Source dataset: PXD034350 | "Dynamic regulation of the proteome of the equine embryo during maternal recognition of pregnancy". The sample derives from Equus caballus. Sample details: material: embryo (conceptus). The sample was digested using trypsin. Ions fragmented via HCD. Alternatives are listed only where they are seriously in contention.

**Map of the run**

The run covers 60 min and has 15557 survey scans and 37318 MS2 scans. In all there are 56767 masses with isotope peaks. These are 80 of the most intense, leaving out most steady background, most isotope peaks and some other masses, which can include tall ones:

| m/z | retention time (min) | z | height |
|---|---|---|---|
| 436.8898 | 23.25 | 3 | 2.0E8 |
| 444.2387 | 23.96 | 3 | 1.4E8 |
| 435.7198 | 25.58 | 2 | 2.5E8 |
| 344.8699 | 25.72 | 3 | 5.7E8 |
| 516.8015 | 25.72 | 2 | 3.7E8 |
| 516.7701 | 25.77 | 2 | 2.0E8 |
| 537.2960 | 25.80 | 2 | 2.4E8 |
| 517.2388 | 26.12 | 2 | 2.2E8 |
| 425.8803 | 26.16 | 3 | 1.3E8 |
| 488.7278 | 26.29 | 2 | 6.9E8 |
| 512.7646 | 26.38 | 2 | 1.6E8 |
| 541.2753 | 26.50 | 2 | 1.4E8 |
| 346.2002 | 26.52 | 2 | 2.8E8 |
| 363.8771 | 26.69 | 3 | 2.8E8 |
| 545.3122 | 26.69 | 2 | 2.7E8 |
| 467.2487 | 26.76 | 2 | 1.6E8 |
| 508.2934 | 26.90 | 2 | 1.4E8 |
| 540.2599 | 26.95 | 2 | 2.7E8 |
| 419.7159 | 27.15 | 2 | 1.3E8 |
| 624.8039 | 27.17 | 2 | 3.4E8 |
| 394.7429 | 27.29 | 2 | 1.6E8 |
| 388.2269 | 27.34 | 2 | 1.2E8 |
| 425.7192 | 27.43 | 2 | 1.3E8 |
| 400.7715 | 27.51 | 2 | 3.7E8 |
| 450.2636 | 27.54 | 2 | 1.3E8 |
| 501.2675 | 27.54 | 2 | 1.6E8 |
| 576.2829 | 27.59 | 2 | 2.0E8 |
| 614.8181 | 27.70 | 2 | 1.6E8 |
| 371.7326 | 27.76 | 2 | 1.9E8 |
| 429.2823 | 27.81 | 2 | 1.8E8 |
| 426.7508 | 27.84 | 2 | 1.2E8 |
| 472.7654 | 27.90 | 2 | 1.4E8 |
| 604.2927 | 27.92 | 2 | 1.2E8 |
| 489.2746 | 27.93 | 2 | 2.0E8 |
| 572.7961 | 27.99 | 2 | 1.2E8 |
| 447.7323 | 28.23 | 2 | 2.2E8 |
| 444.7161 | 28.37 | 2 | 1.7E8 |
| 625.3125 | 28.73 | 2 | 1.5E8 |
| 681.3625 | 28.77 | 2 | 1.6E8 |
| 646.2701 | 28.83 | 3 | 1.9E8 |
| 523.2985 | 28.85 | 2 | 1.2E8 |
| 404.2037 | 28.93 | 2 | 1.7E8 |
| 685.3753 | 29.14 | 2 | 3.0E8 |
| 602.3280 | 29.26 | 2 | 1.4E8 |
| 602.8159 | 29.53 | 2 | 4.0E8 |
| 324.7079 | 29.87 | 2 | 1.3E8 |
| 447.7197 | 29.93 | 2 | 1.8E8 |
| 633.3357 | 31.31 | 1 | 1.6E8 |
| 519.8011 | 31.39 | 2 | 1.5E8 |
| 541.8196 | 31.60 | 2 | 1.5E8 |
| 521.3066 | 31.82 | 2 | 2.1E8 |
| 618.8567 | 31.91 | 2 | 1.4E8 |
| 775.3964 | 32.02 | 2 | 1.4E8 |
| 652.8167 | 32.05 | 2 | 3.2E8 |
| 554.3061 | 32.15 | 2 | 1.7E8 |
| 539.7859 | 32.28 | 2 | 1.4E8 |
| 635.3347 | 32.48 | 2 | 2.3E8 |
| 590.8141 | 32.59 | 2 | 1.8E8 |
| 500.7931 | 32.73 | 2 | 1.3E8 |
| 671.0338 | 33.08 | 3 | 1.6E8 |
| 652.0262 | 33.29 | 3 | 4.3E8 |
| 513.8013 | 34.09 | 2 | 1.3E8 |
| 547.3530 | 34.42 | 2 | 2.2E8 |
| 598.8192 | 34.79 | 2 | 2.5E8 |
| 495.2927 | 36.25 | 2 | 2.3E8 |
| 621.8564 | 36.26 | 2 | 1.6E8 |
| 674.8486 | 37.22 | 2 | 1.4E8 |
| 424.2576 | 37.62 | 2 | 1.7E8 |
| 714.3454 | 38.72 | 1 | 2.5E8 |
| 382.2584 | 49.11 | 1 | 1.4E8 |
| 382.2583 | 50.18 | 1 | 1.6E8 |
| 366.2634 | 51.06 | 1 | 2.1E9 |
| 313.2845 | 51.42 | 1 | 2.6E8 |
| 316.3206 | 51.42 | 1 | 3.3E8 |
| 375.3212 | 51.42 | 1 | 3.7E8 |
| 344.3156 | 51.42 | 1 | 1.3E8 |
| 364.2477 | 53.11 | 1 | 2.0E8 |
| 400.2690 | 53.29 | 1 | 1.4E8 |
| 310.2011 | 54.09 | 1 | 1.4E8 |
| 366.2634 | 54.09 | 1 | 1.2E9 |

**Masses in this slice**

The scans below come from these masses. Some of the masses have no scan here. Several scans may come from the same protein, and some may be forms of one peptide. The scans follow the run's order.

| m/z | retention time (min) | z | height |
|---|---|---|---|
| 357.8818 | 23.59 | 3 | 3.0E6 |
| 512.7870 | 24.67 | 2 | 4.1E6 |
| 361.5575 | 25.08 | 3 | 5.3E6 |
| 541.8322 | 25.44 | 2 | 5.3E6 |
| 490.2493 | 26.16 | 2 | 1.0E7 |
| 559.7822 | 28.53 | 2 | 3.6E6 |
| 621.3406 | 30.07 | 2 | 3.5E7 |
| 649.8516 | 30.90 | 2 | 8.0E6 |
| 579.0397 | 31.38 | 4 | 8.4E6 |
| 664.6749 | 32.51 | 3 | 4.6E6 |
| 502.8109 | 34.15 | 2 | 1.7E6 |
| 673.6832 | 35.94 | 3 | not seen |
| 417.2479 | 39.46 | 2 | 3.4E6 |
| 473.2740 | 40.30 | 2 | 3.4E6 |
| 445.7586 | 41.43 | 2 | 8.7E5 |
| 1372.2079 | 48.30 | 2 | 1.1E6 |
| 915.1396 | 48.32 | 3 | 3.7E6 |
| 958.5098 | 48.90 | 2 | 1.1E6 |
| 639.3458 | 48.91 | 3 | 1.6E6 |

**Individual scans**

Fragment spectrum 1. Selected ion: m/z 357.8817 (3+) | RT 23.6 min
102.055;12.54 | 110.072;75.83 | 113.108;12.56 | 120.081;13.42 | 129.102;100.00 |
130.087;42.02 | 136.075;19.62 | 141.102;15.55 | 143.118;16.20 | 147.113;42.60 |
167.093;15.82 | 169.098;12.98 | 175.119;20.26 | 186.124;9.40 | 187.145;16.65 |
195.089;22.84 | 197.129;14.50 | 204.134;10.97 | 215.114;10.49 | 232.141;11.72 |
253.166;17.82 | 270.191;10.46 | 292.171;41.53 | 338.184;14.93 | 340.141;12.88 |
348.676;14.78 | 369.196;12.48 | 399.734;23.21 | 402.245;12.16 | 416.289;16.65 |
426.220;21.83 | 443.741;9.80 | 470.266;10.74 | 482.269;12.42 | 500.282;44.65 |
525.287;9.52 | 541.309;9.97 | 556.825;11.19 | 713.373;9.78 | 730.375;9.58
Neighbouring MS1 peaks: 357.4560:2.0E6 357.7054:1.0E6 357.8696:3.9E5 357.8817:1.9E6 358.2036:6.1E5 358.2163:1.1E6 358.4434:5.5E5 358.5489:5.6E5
Assigned peaks:
imm(H): 110.072
y1-H2O: 129.102
y1-NH3: 130.087
imm(Y): 136.075
y1: 147.113
a2: 167.093
b2: 195.089
b3-H2O: 340.141
b6-NH3^2: 348.676
y4: 416.289
b6: 713.373
Assignment: HGYIK[+57.0215]GIVK
Reliability: more likely than not, 70%
Protein: Large ribosomal subunit protein uL2 (RPL8, F6WB41), if the peptide is right

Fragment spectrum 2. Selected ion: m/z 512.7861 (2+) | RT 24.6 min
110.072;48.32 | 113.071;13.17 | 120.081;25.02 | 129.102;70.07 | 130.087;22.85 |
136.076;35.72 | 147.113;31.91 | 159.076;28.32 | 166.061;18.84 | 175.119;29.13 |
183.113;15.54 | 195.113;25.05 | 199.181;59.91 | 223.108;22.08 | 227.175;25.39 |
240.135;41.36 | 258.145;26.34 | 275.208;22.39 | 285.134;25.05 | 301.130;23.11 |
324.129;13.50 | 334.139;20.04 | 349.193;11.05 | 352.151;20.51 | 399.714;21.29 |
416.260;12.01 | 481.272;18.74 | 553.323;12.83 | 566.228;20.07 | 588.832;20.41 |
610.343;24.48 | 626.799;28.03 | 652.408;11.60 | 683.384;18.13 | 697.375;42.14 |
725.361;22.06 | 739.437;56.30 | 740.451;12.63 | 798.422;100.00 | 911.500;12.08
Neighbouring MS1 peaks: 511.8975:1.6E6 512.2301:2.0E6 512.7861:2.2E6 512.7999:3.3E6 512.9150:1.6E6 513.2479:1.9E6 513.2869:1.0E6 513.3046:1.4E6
Assigned peaks: nothing assigned
Assignment: no peptide assigned

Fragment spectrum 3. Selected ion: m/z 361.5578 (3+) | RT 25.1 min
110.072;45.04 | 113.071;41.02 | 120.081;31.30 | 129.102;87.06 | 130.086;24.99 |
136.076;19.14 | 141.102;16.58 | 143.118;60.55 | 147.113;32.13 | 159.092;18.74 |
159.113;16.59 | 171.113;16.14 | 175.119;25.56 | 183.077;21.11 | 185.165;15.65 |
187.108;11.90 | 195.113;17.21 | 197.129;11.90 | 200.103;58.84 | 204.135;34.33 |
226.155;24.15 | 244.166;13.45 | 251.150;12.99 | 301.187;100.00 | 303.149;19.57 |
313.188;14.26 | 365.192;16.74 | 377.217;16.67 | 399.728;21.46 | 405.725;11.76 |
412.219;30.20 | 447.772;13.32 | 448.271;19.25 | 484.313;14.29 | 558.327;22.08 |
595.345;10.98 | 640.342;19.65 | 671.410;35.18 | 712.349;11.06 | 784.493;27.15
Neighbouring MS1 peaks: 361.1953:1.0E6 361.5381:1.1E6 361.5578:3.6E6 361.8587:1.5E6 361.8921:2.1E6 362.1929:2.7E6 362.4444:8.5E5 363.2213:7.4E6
Assigned peaks:
y1-H2O: 129.102
y1-NH3: 130.086
a2: 143.118
y1: 147.113
b2: 171.113
y2-H2O: 226.155
y2: 244.166
int. AQI: 313.188
y3-H2O: 412.219
y7-H2O^2: 447.772
y7-NH3^2: 448.271
y4: 558.327
y5: 671.410
y6: 784.493
Assignment: VAQILKE[+57.0215]PK
Reliability: more likely than not, 70%
Protein: ATP synthase peripheral stalk subunit OSCP, mitochondrial (ATP5PO, A0A9L0SXV8), if the peptide is right

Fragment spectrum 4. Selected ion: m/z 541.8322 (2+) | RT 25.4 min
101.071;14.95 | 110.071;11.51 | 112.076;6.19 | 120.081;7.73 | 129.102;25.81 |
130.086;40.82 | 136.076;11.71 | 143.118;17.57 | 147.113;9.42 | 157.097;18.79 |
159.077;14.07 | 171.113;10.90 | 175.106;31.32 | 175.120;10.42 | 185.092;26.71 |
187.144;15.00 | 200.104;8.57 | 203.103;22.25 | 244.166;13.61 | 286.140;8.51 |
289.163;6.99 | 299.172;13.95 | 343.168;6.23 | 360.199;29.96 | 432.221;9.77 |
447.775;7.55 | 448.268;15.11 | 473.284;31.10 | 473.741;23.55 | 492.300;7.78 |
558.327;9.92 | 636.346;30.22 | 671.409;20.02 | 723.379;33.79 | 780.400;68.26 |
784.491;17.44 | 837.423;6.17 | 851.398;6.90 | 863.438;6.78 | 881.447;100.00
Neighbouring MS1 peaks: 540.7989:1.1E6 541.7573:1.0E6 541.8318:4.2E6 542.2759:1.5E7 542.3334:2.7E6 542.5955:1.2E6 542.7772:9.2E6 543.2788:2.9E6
Assigned peaks:
imm(Q): 101.071
y1-H2O: 129.102
y1-NH3: 130.086
a2: 143.118
y1: 147.113
b2: 171.113
y2: 244.166
b3: 299.172
y7-H2O^2: 447.775
y7-NH3^2: 448.268
y8^2: 492.300
y4: 558.327
y5: 671.409
y6: 784.491
Assignment: VAQILKE[+57.0215]PK
Reliability: about even, 50%
Also possible: VAQILK[+57.0215]EPK (less likely, 20%)
Protein: ATP synthase peripheral stalk subunit OSCP, mitochondrial (ATP5PO, A0A9L0SXV8), if the peptide is right

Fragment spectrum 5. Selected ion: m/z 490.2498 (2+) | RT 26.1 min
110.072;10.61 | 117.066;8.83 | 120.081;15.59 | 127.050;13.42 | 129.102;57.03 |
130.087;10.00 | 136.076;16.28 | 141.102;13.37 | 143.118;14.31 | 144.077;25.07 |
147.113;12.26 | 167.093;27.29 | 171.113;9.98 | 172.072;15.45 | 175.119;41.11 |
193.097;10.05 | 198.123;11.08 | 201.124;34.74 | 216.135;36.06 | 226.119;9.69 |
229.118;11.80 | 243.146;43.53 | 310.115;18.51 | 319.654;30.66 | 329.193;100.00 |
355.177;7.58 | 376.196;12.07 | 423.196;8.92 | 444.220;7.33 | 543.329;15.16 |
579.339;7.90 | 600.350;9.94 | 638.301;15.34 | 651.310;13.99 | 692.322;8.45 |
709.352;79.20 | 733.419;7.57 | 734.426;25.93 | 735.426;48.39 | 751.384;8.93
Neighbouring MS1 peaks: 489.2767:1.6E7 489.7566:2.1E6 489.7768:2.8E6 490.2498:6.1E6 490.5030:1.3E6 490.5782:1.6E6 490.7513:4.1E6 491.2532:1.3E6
Assigned peaks:
imm(H): 110.072
y1: 175.119
a2: 201.124
b2: 229.118
y5^2: 319.654
y3: 329.193
y6^2: 376.196
int. IH[+57.0215]D: 423.196
y4: 444.220
y5: 638.301
b5: 651.310
y6: 751.384
Assignment: DIIH[+57.0215]DPGR
Reliability: more likely than not, 75%
Protein: Large ribosomal subunit protein uL2 (RPL8, F6WB41), if the peptide is right

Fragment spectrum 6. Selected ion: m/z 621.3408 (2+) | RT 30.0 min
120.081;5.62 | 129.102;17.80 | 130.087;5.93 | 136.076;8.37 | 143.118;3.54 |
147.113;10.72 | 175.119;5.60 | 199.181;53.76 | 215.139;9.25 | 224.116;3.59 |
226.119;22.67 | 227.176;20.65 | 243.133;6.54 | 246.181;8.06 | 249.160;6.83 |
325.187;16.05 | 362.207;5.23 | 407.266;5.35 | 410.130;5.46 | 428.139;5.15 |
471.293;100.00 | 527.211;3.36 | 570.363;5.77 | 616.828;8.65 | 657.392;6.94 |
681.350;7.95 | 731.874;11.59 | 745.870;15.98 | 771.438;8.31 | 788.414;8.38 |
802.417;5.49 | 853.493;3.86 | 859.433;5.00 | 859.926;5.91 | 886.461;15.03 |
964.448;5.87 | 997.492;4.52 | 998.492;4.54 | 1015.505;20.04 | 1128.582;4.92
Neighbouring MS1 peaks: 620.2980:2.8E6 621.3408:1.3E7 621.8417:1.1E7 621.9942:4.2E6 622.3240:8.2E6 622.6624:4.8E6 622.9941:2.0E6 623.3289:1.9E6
Assigned peaks:
y1-H2O: 129.102
y1-NH3: 130.087
y1: 147.113
a2: 199.181
int. LE-CO: 215.139
int. PQ: 226.119
b2: 227.176
int. LE: 243.133
y2: 246.181
int. VPQ: 325.187
y4: 471.293
y5: 570.363
y6: 657.392
y7: 771.438
y8: 886.461
y9-H2O: 997.492
y9-H2O M+1: 998.492
y9: 1015.505
y10: 1128.582
Assignment: ILEDNSVPQVK
Reliability: almost certain, 99%
Protein: Pyruvate dehydrogenase E1 component subunit beta (PDHB, A0A9L0THY9)

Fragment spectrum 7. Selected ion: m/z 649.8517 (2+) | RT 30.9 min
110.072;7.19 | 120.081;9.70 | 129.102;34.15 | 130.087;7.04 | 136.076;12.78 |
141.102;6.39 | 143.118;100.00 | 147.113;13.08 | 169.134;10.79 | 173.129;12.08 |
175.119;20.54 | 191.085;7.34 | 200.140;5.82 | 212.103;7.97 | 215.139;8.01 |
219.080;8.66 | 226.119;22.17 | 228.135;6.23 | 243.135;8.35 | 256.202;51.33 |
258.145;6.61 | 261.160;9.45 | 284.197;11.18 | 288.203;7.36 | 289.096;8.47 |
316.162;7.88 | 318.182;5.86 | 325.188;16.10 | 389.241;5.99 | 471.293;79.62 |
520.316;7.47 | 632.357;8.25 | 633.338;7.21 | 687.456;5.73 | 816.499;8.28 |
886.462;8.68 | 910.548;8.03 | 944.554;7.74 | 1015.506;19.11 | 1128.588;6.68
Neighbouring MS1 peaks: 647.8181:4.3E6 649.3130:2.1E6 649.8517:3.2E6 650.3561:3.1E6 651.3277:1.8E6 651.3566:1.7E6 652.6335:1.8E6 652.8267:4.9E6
Against scan 6, the neutral mass is about 57.02 Da heavier. The peaks in common include scan 6's y1, y4, y8, y9 and y10. Shifted by that mass: scan 6's b2 to 284.197.
Assigned peaks:
y1-H2O: 129.102
y1-NH3: 130.087
a1: 143.118
y1: 147.113
int. QV-CO: 200.140
int. LE-CO: 215.139
int. PQ: 226.119
int. QV: 228.135
int. LE: 243.135
a2: 256.202
b2: 284.197
int. VPQ: 325.188
y4: 471.293
y8: 886.462
y9: 1015.506
y10: 1128.588
Assignment: [+57.0215]-ILEDNSVPQVK
Reliability: highly likely, 85%
Protein: Pyruvate dehydrogenase E1 component subunit beta (PDHB, A0A9L0THY9)

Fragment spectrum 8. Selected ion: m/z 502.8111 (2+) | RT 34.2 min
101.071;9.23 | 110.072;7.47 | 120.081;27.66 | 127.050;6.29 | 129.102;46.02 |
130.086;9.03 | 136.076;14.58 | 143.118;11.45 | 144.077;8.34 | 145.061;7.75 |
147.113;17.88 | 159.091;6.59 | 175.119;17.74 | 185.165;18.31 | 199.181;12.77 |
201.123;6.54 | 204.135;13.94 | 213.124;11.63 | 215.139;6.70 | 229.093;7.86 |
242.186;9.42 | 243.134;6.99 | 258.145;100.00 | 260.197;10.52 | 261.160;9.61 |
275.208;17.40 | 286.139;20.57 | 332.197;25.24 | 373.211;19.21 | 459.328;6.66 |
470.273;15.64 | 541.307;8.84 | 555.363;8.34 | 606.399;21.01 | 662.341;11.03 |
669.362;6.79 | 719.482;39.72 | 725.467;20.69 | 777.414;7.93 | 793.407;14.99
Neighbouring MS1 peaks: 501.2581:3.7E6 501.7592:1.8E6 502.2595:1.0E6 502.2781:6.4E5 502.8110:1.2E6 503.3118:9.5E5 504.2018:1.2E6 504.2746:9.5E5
Assigned peaks:
imm(F): 120.081
y1-H2O: 129.102
y1-NH3: 130.086
a1: 145.061
y1: 147.113
int. IK: 242.186
a2: 258.145
int. IF: 261.160
y2: 275.208
b2: 286.139
int. IFA: 332.197
y4: 459.328
y5: 606.399
y6: 719.482
Assignment: [+57.0215]-DIIFAIKK
Reliability: about even, 40%
Also possible: D[+57.0215]IIFAIKK (less likely, 30%)
Protein: Pyruvate dehydrogenase E1 component subunit beta (PDHB, A0A9L0THY9), if the peptide is right

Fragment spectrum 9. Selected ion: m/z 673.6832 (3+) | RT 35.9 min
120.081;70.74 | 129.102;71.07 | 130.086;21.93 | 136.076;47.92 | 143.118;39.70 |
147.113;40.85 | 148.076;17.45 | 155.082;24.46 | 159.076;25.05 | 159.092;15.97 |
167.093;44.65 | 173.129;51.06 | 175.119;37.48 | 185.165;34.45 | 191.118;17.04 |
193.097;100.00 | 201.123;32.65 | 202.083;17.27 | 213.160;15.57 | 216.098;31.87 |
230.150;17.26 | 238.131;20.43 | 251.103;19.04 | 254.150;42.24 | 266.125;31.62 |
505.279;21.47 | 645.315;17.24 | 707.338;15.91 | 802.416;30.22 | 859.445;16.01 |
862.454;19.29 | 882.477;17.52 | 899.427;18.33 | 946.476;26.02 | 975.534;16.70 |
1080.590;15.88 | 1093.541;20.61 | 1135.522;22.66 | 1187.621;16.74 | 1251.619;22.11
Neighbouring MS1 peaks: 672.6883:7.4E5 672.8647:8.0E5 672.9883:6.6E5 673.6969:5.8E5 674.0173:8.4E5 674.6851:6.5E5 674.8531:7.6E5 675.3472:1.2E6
Assigned peaks:
imm(F): 120.081
a2: 173.129
y1: 175.119
b2: 201.123
int. PGV: 254.150
y5: 645.315
y15^2: 802.416
y7: 859.445
y8-CH4SO: 882.477
y8: 946.476
y9: 1093.541
y11-CH4SO: 1187.621
y11: 1251.619
Assignment: LSNTPGVVSAFSTIM[+15.9949]SVHR
Reliability: highly likely, 90%
Protein: ATP synthase peripheral stalk subunit OSCP, mitochondrial (ATP5PO, A0A9L0SXV8)

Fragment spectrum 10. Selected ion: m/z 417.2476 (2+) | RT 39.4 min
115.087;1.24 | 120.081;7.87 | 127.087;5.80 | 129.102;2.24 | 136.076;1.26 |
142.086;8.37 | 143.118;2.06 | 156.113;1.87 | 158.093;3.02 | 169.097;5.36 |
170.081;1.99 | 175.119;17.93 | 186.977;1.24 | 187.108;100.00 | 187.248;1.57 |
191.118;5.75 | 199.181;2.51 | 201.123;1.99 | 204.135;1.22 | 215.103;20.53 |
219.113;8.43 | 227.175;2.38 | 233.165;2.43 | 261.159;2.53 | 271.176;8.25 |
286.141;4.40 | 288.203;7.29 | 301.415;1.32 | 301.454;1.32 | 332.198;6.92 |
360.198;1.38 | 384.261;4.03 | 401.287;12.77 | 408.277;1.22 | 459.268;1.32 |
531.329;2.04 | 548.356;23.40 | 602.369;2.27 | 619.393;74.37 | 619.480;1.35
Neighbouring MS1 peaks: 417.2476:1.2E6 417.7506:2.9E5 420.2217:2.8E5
Assigned peaks:
imm(F): 120.081
y1-NH3: 158.093
y1: 175.119
a2: 187.108
int. AF-CO: 191.118
int. LL-CO: 199.181
b2: 215.103
int. AF: 219.113
int. LL: 227.175
int. FL-CO: 233.165
int. FL: 261.159
y2-NH3: 271.176
b3: 286.141
y2: 288.203
int. AFL: 332.198
y3-NH3: 384.261
y3: 401.287
y4-NH3: 531.329
y4: 548.356
y5-NH3: 602.369
y5: 619.393
Assignment: DVAFLLR
Reliability: almost certain, 98%
Protein: Arylsulfatase K (ARSK, F6PQA7)

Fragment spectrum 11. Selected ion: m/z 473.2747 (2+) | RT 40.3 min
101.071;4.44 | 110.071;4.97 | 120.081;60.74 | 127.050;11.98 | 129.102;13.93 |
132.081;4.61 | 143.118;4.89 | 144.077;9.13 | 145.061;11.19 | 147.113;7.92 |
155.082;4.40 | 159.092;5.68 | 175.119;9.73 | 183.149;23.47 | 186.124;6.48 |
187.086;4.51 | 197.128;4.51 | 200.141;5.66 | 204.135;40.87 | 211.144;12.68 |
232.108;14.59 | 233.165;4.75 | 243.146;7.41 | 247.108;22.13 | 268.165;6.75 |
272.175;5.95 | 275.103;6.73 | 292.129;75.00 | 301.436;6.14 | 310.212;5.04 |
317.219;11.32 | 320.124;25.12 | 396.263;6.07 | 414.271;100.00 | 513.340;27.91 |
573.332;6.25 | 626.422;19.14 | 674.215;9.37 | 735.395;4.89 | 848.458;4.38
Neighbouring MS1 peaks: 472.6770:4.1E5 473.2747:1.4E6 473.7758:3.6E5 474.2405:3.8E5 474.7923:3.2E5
Assigned peaks:
imm(F): 120.081
y1-H2O: 129.102
a1: 145.061
y1: 147.113
int. PI-CO: 183.149
y2-H2O: 186.124
int. VP: 197.128
y2: 204.135
int. PI: 211.144
int. PIG: 268.165
a2: 292.129
int. LVP: 310.212
y3: 317.219
b2: 320.124
y4-H2O: 396.263
y4: 414.271
y5: 513.340
y6: 626.422
Assignment: [+57.0215]-DFLVPIGK
Reliability: about even, 55%
Also possible: D[+57.0215]FLVPIGK (less likely, 20%)
Protein: Pyruvate dehydrogenase E1 component subunit beta (PDHB, A0A9L0THY9), if the peptide is right

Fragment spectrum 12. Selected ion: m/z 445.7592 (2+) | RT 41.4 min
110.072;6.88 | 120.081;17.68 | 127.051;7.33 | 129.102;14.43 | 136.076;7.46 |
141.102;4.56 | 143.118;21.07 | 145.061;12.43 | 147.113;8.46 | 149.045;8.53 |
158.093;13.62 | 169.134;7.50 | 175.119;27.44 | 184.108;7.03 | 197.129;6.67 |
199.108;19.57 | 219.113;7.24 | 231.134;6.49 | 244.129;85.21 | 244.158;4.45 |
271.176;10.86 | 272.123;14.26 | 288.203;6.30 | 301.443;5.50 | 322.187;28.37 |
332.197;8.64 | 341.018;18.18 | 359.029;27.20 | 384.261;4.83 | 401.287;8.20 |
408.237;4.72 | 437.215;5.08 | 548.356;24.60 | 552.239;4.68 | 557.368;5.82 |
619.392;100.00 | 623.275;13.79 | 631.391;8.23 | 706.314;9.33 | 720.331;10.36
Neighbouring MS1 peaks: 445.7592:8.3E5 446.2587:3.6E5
Assigned peaks:
imm(F): 120.081
a1: 145.061
y1-NH3: 158.093
y1: 175.119
int. AF: 219.113
a2: 244.129
y2-NH3: 271.176
b2: 272.123
y2: 288.203
int. AFL: 332.197
y3-NH3: 384.261
y3: 401.287
y4: 548.356
y5: 619.392
Assignment: [+57.0215]-DVAFLLR
Reliability: about even, 50%
Also possible: D[+57.0215]VAFLLR (less likely, 25%)
Protein: Arylsulfatase K (ARSK, F6PQA7), if the peptide is right

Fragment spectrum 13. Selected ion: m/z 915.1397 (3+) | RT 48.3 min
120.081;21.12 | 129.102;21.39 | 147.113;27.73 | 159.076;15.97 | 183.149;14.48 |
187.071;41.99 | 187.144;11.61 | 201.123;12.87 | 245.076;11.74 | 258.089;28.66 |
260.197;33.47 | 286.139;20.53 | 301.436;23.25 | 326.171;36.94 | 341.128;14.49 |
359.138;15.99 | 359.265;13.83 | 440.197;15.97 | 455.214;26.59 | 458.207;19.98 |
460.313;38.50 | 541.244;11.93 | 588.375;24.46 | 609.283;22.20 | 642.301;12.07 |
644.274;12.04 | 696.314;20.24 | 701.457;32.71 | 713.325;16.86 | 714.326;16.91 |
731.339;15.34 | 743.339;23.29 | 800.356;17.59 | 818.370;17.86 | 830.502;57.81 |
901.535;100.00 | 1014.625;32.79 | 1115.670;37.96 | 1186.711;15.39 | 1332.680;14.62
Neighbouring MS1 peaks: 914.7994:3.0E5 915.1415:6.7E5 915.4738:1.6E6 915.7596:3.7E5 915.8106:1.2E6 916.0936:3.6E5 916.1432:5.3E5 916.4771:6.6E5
Assigned peaks:
y1-H2O: 129.102
y1: 147.113
a2: 159.076
b2: 187.071
int. TV: 201.123
int. DE: 245.076
int. PC[+57.0215]: 258.089
y2: 260.197
b3: 286.139
int. EVP: 326.171
int. PC[+57.0215]T-H2O: 341.128
int. PC[+57.0215]T: 359.138
y3: 359.265
int. PLDE: 455.214
int. VPC[+57.0215]T: 458.207
y4: 460.313
y5: 588.375
b6: 644.274
y6: 701.457
b7: 743.339
y7: 830.502
y8: 901.535
y9: 1014.625
y10: 1115.670
y11: 1186.711
Assignment: GEVPC[+57.0215]TVTTASPLDEATLAELQTVLK
Reliability: almost certain, 99%
Protein: ATP synthase peripheral stalk subunit OSCP, mitochondrial (ATP5PO, A0A9L0SXV8)

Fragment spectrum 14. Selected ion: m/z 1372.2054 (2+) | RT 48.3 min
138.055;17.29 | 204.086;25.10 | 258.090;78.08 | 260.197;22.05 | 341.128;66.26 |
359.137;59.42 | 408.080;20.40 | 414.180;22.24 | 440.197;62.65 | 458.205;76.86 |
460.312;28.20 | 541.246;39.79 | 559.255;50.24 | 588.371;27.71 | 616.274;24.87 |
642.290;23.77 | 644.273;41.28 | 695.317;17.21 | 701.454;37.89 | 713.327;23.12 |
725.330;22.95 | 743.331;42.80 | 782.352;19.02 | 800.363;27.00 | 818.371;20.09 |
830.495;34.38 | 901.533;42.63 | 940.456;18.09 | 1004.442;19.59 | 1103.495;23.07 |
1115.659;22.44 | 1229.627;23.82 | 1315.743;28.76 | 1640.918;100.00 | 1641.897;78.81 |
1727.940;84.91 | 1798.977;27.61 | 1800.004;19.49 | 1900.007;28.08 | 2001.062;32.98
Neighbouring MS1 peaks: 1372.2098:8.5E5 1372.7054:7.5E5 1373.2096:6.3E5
Same neutral mass as scan 13, at another charge and at about the same time. The peaks in common include scan 13's b7, y2, y4, y5, y6, y7, y8 and y10.
Assigned peaks:
int. PC[+57.0215]: 258.090
y2: 260.197
int. PC[+57.0215]T-H2O: 341.128
int. PC[+57.0215]T: 359.137
int. VPC[+57.0215]T: 458.205
y4: 460.312
int. PC[+57.0215]TVT: 559.255
y5: 588.371
a6: 616.274
b6: 644.273
y6: 701.454
b7-H2O: 725.330
b7: 743.331
y7: 830.495
y8: 901.533
b11: 1103.495
y10: 1115.659
y23^2: 1229.627
y12: 1315.743
y15: 1640.918
y16: 1727.940
y17: 1798.977
y18: 1900.007
y19: 2001.062
Assignment: GEVPC[+57.0215]TVTTASPLDEATLAELQTVLK
Reliability: almost certain, 99%
Protein: ATP synthase peripheral stalk subunit OSCP, mitochondrial (ATP5PO, A0A9L0SXV8)

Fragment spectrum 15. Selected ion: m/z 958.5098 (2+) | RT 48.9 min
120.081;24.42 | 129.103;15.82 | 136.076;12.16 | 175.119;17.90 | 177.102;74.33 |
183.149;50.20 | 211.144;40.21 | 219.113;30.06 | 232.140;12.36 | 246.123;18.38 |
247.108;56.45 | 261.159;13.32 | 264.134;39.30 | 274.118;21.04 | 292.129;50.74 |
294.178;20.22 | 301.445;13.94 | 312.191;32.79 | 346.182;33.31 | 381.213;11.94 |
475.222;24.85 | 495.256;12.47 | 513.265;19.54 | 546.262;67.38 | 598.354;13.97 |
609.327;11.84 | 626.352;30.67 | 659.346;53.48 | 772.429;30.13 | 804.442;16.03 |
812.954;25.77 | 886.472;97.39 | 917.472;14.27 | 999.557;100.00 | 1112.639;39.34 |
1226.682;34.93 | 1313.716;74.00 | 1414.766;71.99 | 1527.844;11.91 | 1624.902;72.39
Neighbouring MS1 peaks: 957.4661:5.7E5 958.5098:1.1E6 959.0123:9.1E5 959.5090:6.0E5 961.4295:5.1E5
Assigned peaks:
imm(F): 120.081
y1: 175.119
a1: 177.102
int. PL-CO: 183.149
int. PL: 211.144
y2: 232.140
a2: 264.134
b2-H2O: 274.118
b2: 292.129
int. PLT: 312.191
y3: 346.182
y4: 475.222
int. PLTSN: 513.265
y5: 546.262
int. PLTSNL: 626.352
y6: 659.346
y7: 772.429
y15-NH3^2: 804.442
y15^2: 812.954
y8: 886.472
b8: 917.472
y9: 999.557
y10: 1112.639
y11: 1226.682
y12: 1313.716
y13: 1414.766
y14: 1527.844
y15: 1624.902
Assignment: [+57.0215]-FSPLTSNLINLLAENGR
Reliability: more likely than not, 65%
Protein: ATP synthase peripheral stalk subunit OSCP, mitochondrial (ATP5PO, A0A9L0SXV8), if the peptide is right

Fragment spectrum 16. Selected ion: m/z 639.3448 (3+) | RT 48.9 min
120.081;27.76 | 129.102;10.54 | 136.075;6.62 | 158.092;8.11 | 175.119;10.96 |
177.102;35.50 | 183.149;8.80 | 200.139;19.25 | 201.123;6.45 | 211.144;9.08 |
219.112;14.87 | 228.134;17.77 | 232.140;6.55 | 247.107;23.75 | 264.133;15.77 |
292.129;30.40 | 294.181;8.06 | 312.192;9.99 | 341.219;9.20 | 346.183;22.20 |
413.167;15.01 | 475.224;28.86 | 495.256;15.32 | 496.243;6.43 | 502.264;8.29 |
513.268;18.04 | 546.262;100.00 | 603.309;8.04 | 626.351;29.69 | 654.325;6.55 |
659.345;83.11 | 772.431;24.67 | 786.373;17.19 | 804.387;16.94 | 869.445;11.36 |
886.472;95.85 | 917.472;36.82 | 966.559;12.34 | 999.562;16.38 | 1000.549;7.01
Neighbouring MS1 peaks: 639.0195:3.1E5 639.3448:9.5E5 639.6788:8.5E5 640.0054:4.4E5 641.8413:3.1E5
Assigned peaks:
imm(F): 120.081
y1-NH3: 158.092
y1: 175.119
a1: 177.102
int. PL-CO: 183.149
int. NL-CO: 200.139
int. PL: 211.144
int. NL: 228.134
y2: 232.140
a2: 264.133
b2: 292.129
int. PLT-H2O: 294.181
int. PLT: 312.192
int. NLI: 341.219
y3: 346.183
y4: 475.224
b4: 502.264
int. PLTSN: 513.268
y5: 546.262
b5: 603.309
int. PLTSNL: 626.351
y6: 659.345
y7: 772.431
b7-H2O: 786.373
b7: 804.387
y8-NH3: 869.445
y8: 886.472
b8: 917.472
y9: 999.562
Assignment: [+57.0215]-FSPLTSNLINLLAENGR
Reliability: more likely than not, 70%
Protein: ATP synthase peripheral stalk subunit OSCP, mitochondrial (ATP5PO, A0A9L0SXV8), if the peptide is right

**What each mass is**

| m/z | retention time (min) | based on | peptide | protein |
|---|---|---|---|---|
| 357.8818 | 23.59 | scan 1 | HGYIK[+57.0215]GIVK (uncertain) | RPL8, if the peptide is right |
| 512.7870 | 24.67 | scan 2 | unassigned | - |
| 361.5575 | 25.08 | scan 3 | VAQILKE[+57.0215]PK (uncertain) | ATP5PO, if the peptide is right |
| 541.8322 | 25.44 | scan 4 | VAQILKE[+57.0215]PK (uncertain) | ATP5PO, if the peptide is right |
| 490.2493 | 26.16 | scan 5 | DIIH[+57.0215]DPGR (uncertain) | RPL8, if the peptide is right |
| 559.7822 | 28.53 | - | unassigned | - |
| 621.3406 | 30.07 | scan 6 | ILEDNSVPQVK | PDHB |
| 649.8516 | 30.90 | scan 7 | [+57.0215]-ILEDNSVPQVK | PDHB |
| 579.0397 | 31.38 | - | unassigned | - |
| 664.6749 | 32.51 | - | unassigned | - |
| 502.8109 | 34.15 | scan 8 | [+57.0215]-DIIFAIKK (only a guess) | PDHB, if the peptide is right |
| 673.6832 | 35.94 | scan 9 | LSNTPGVVSAFSTIM[+15.9949]SVHR | ATP5PO |
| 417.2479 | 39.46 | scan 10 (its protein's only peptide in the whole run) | DVAFLLR | ARSK (rests on one peptide) |
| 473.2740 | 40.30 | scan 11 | [+57.0215]-DFLVPIGK (uncertain) | PDHB, if the peptide is right |
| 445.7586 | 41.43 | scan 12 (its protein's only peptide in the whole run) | [+57.0215]-DVAFLLR (only a guess) | ARSK, if the peptide is right (rests on one peptide) |
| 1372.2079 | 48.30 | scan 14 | GEVPC[+57.0215]TVTTASPLDEATLAELQTVLK | ATP5PO |
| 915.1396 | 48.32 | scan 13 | GEVPC[+57.0215]TVTTASPLDEATLAELQTVLK | ATP5PO |
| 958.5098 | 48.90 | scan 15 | [+57.0215]-FSPLTSNLINLLAENGR (uncertain) | ATP5PO, if the peptide is right |
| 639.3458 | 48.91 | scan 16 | [+57.0215]-FSPLTSNLINLLAENGR (uncertain) | ATP5PO, if the peptide is right |

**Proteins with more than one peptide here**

- Scans 9, 13 and 14: 2 peptides of ATP synthase peripheral stalk subunit OSCP, mitochondrial (ATP5PO, A0A9L0SXV8). These scans cover residues 132-176 of its 227 residues. Scans 3, 4, 15 and 16 may belong here too.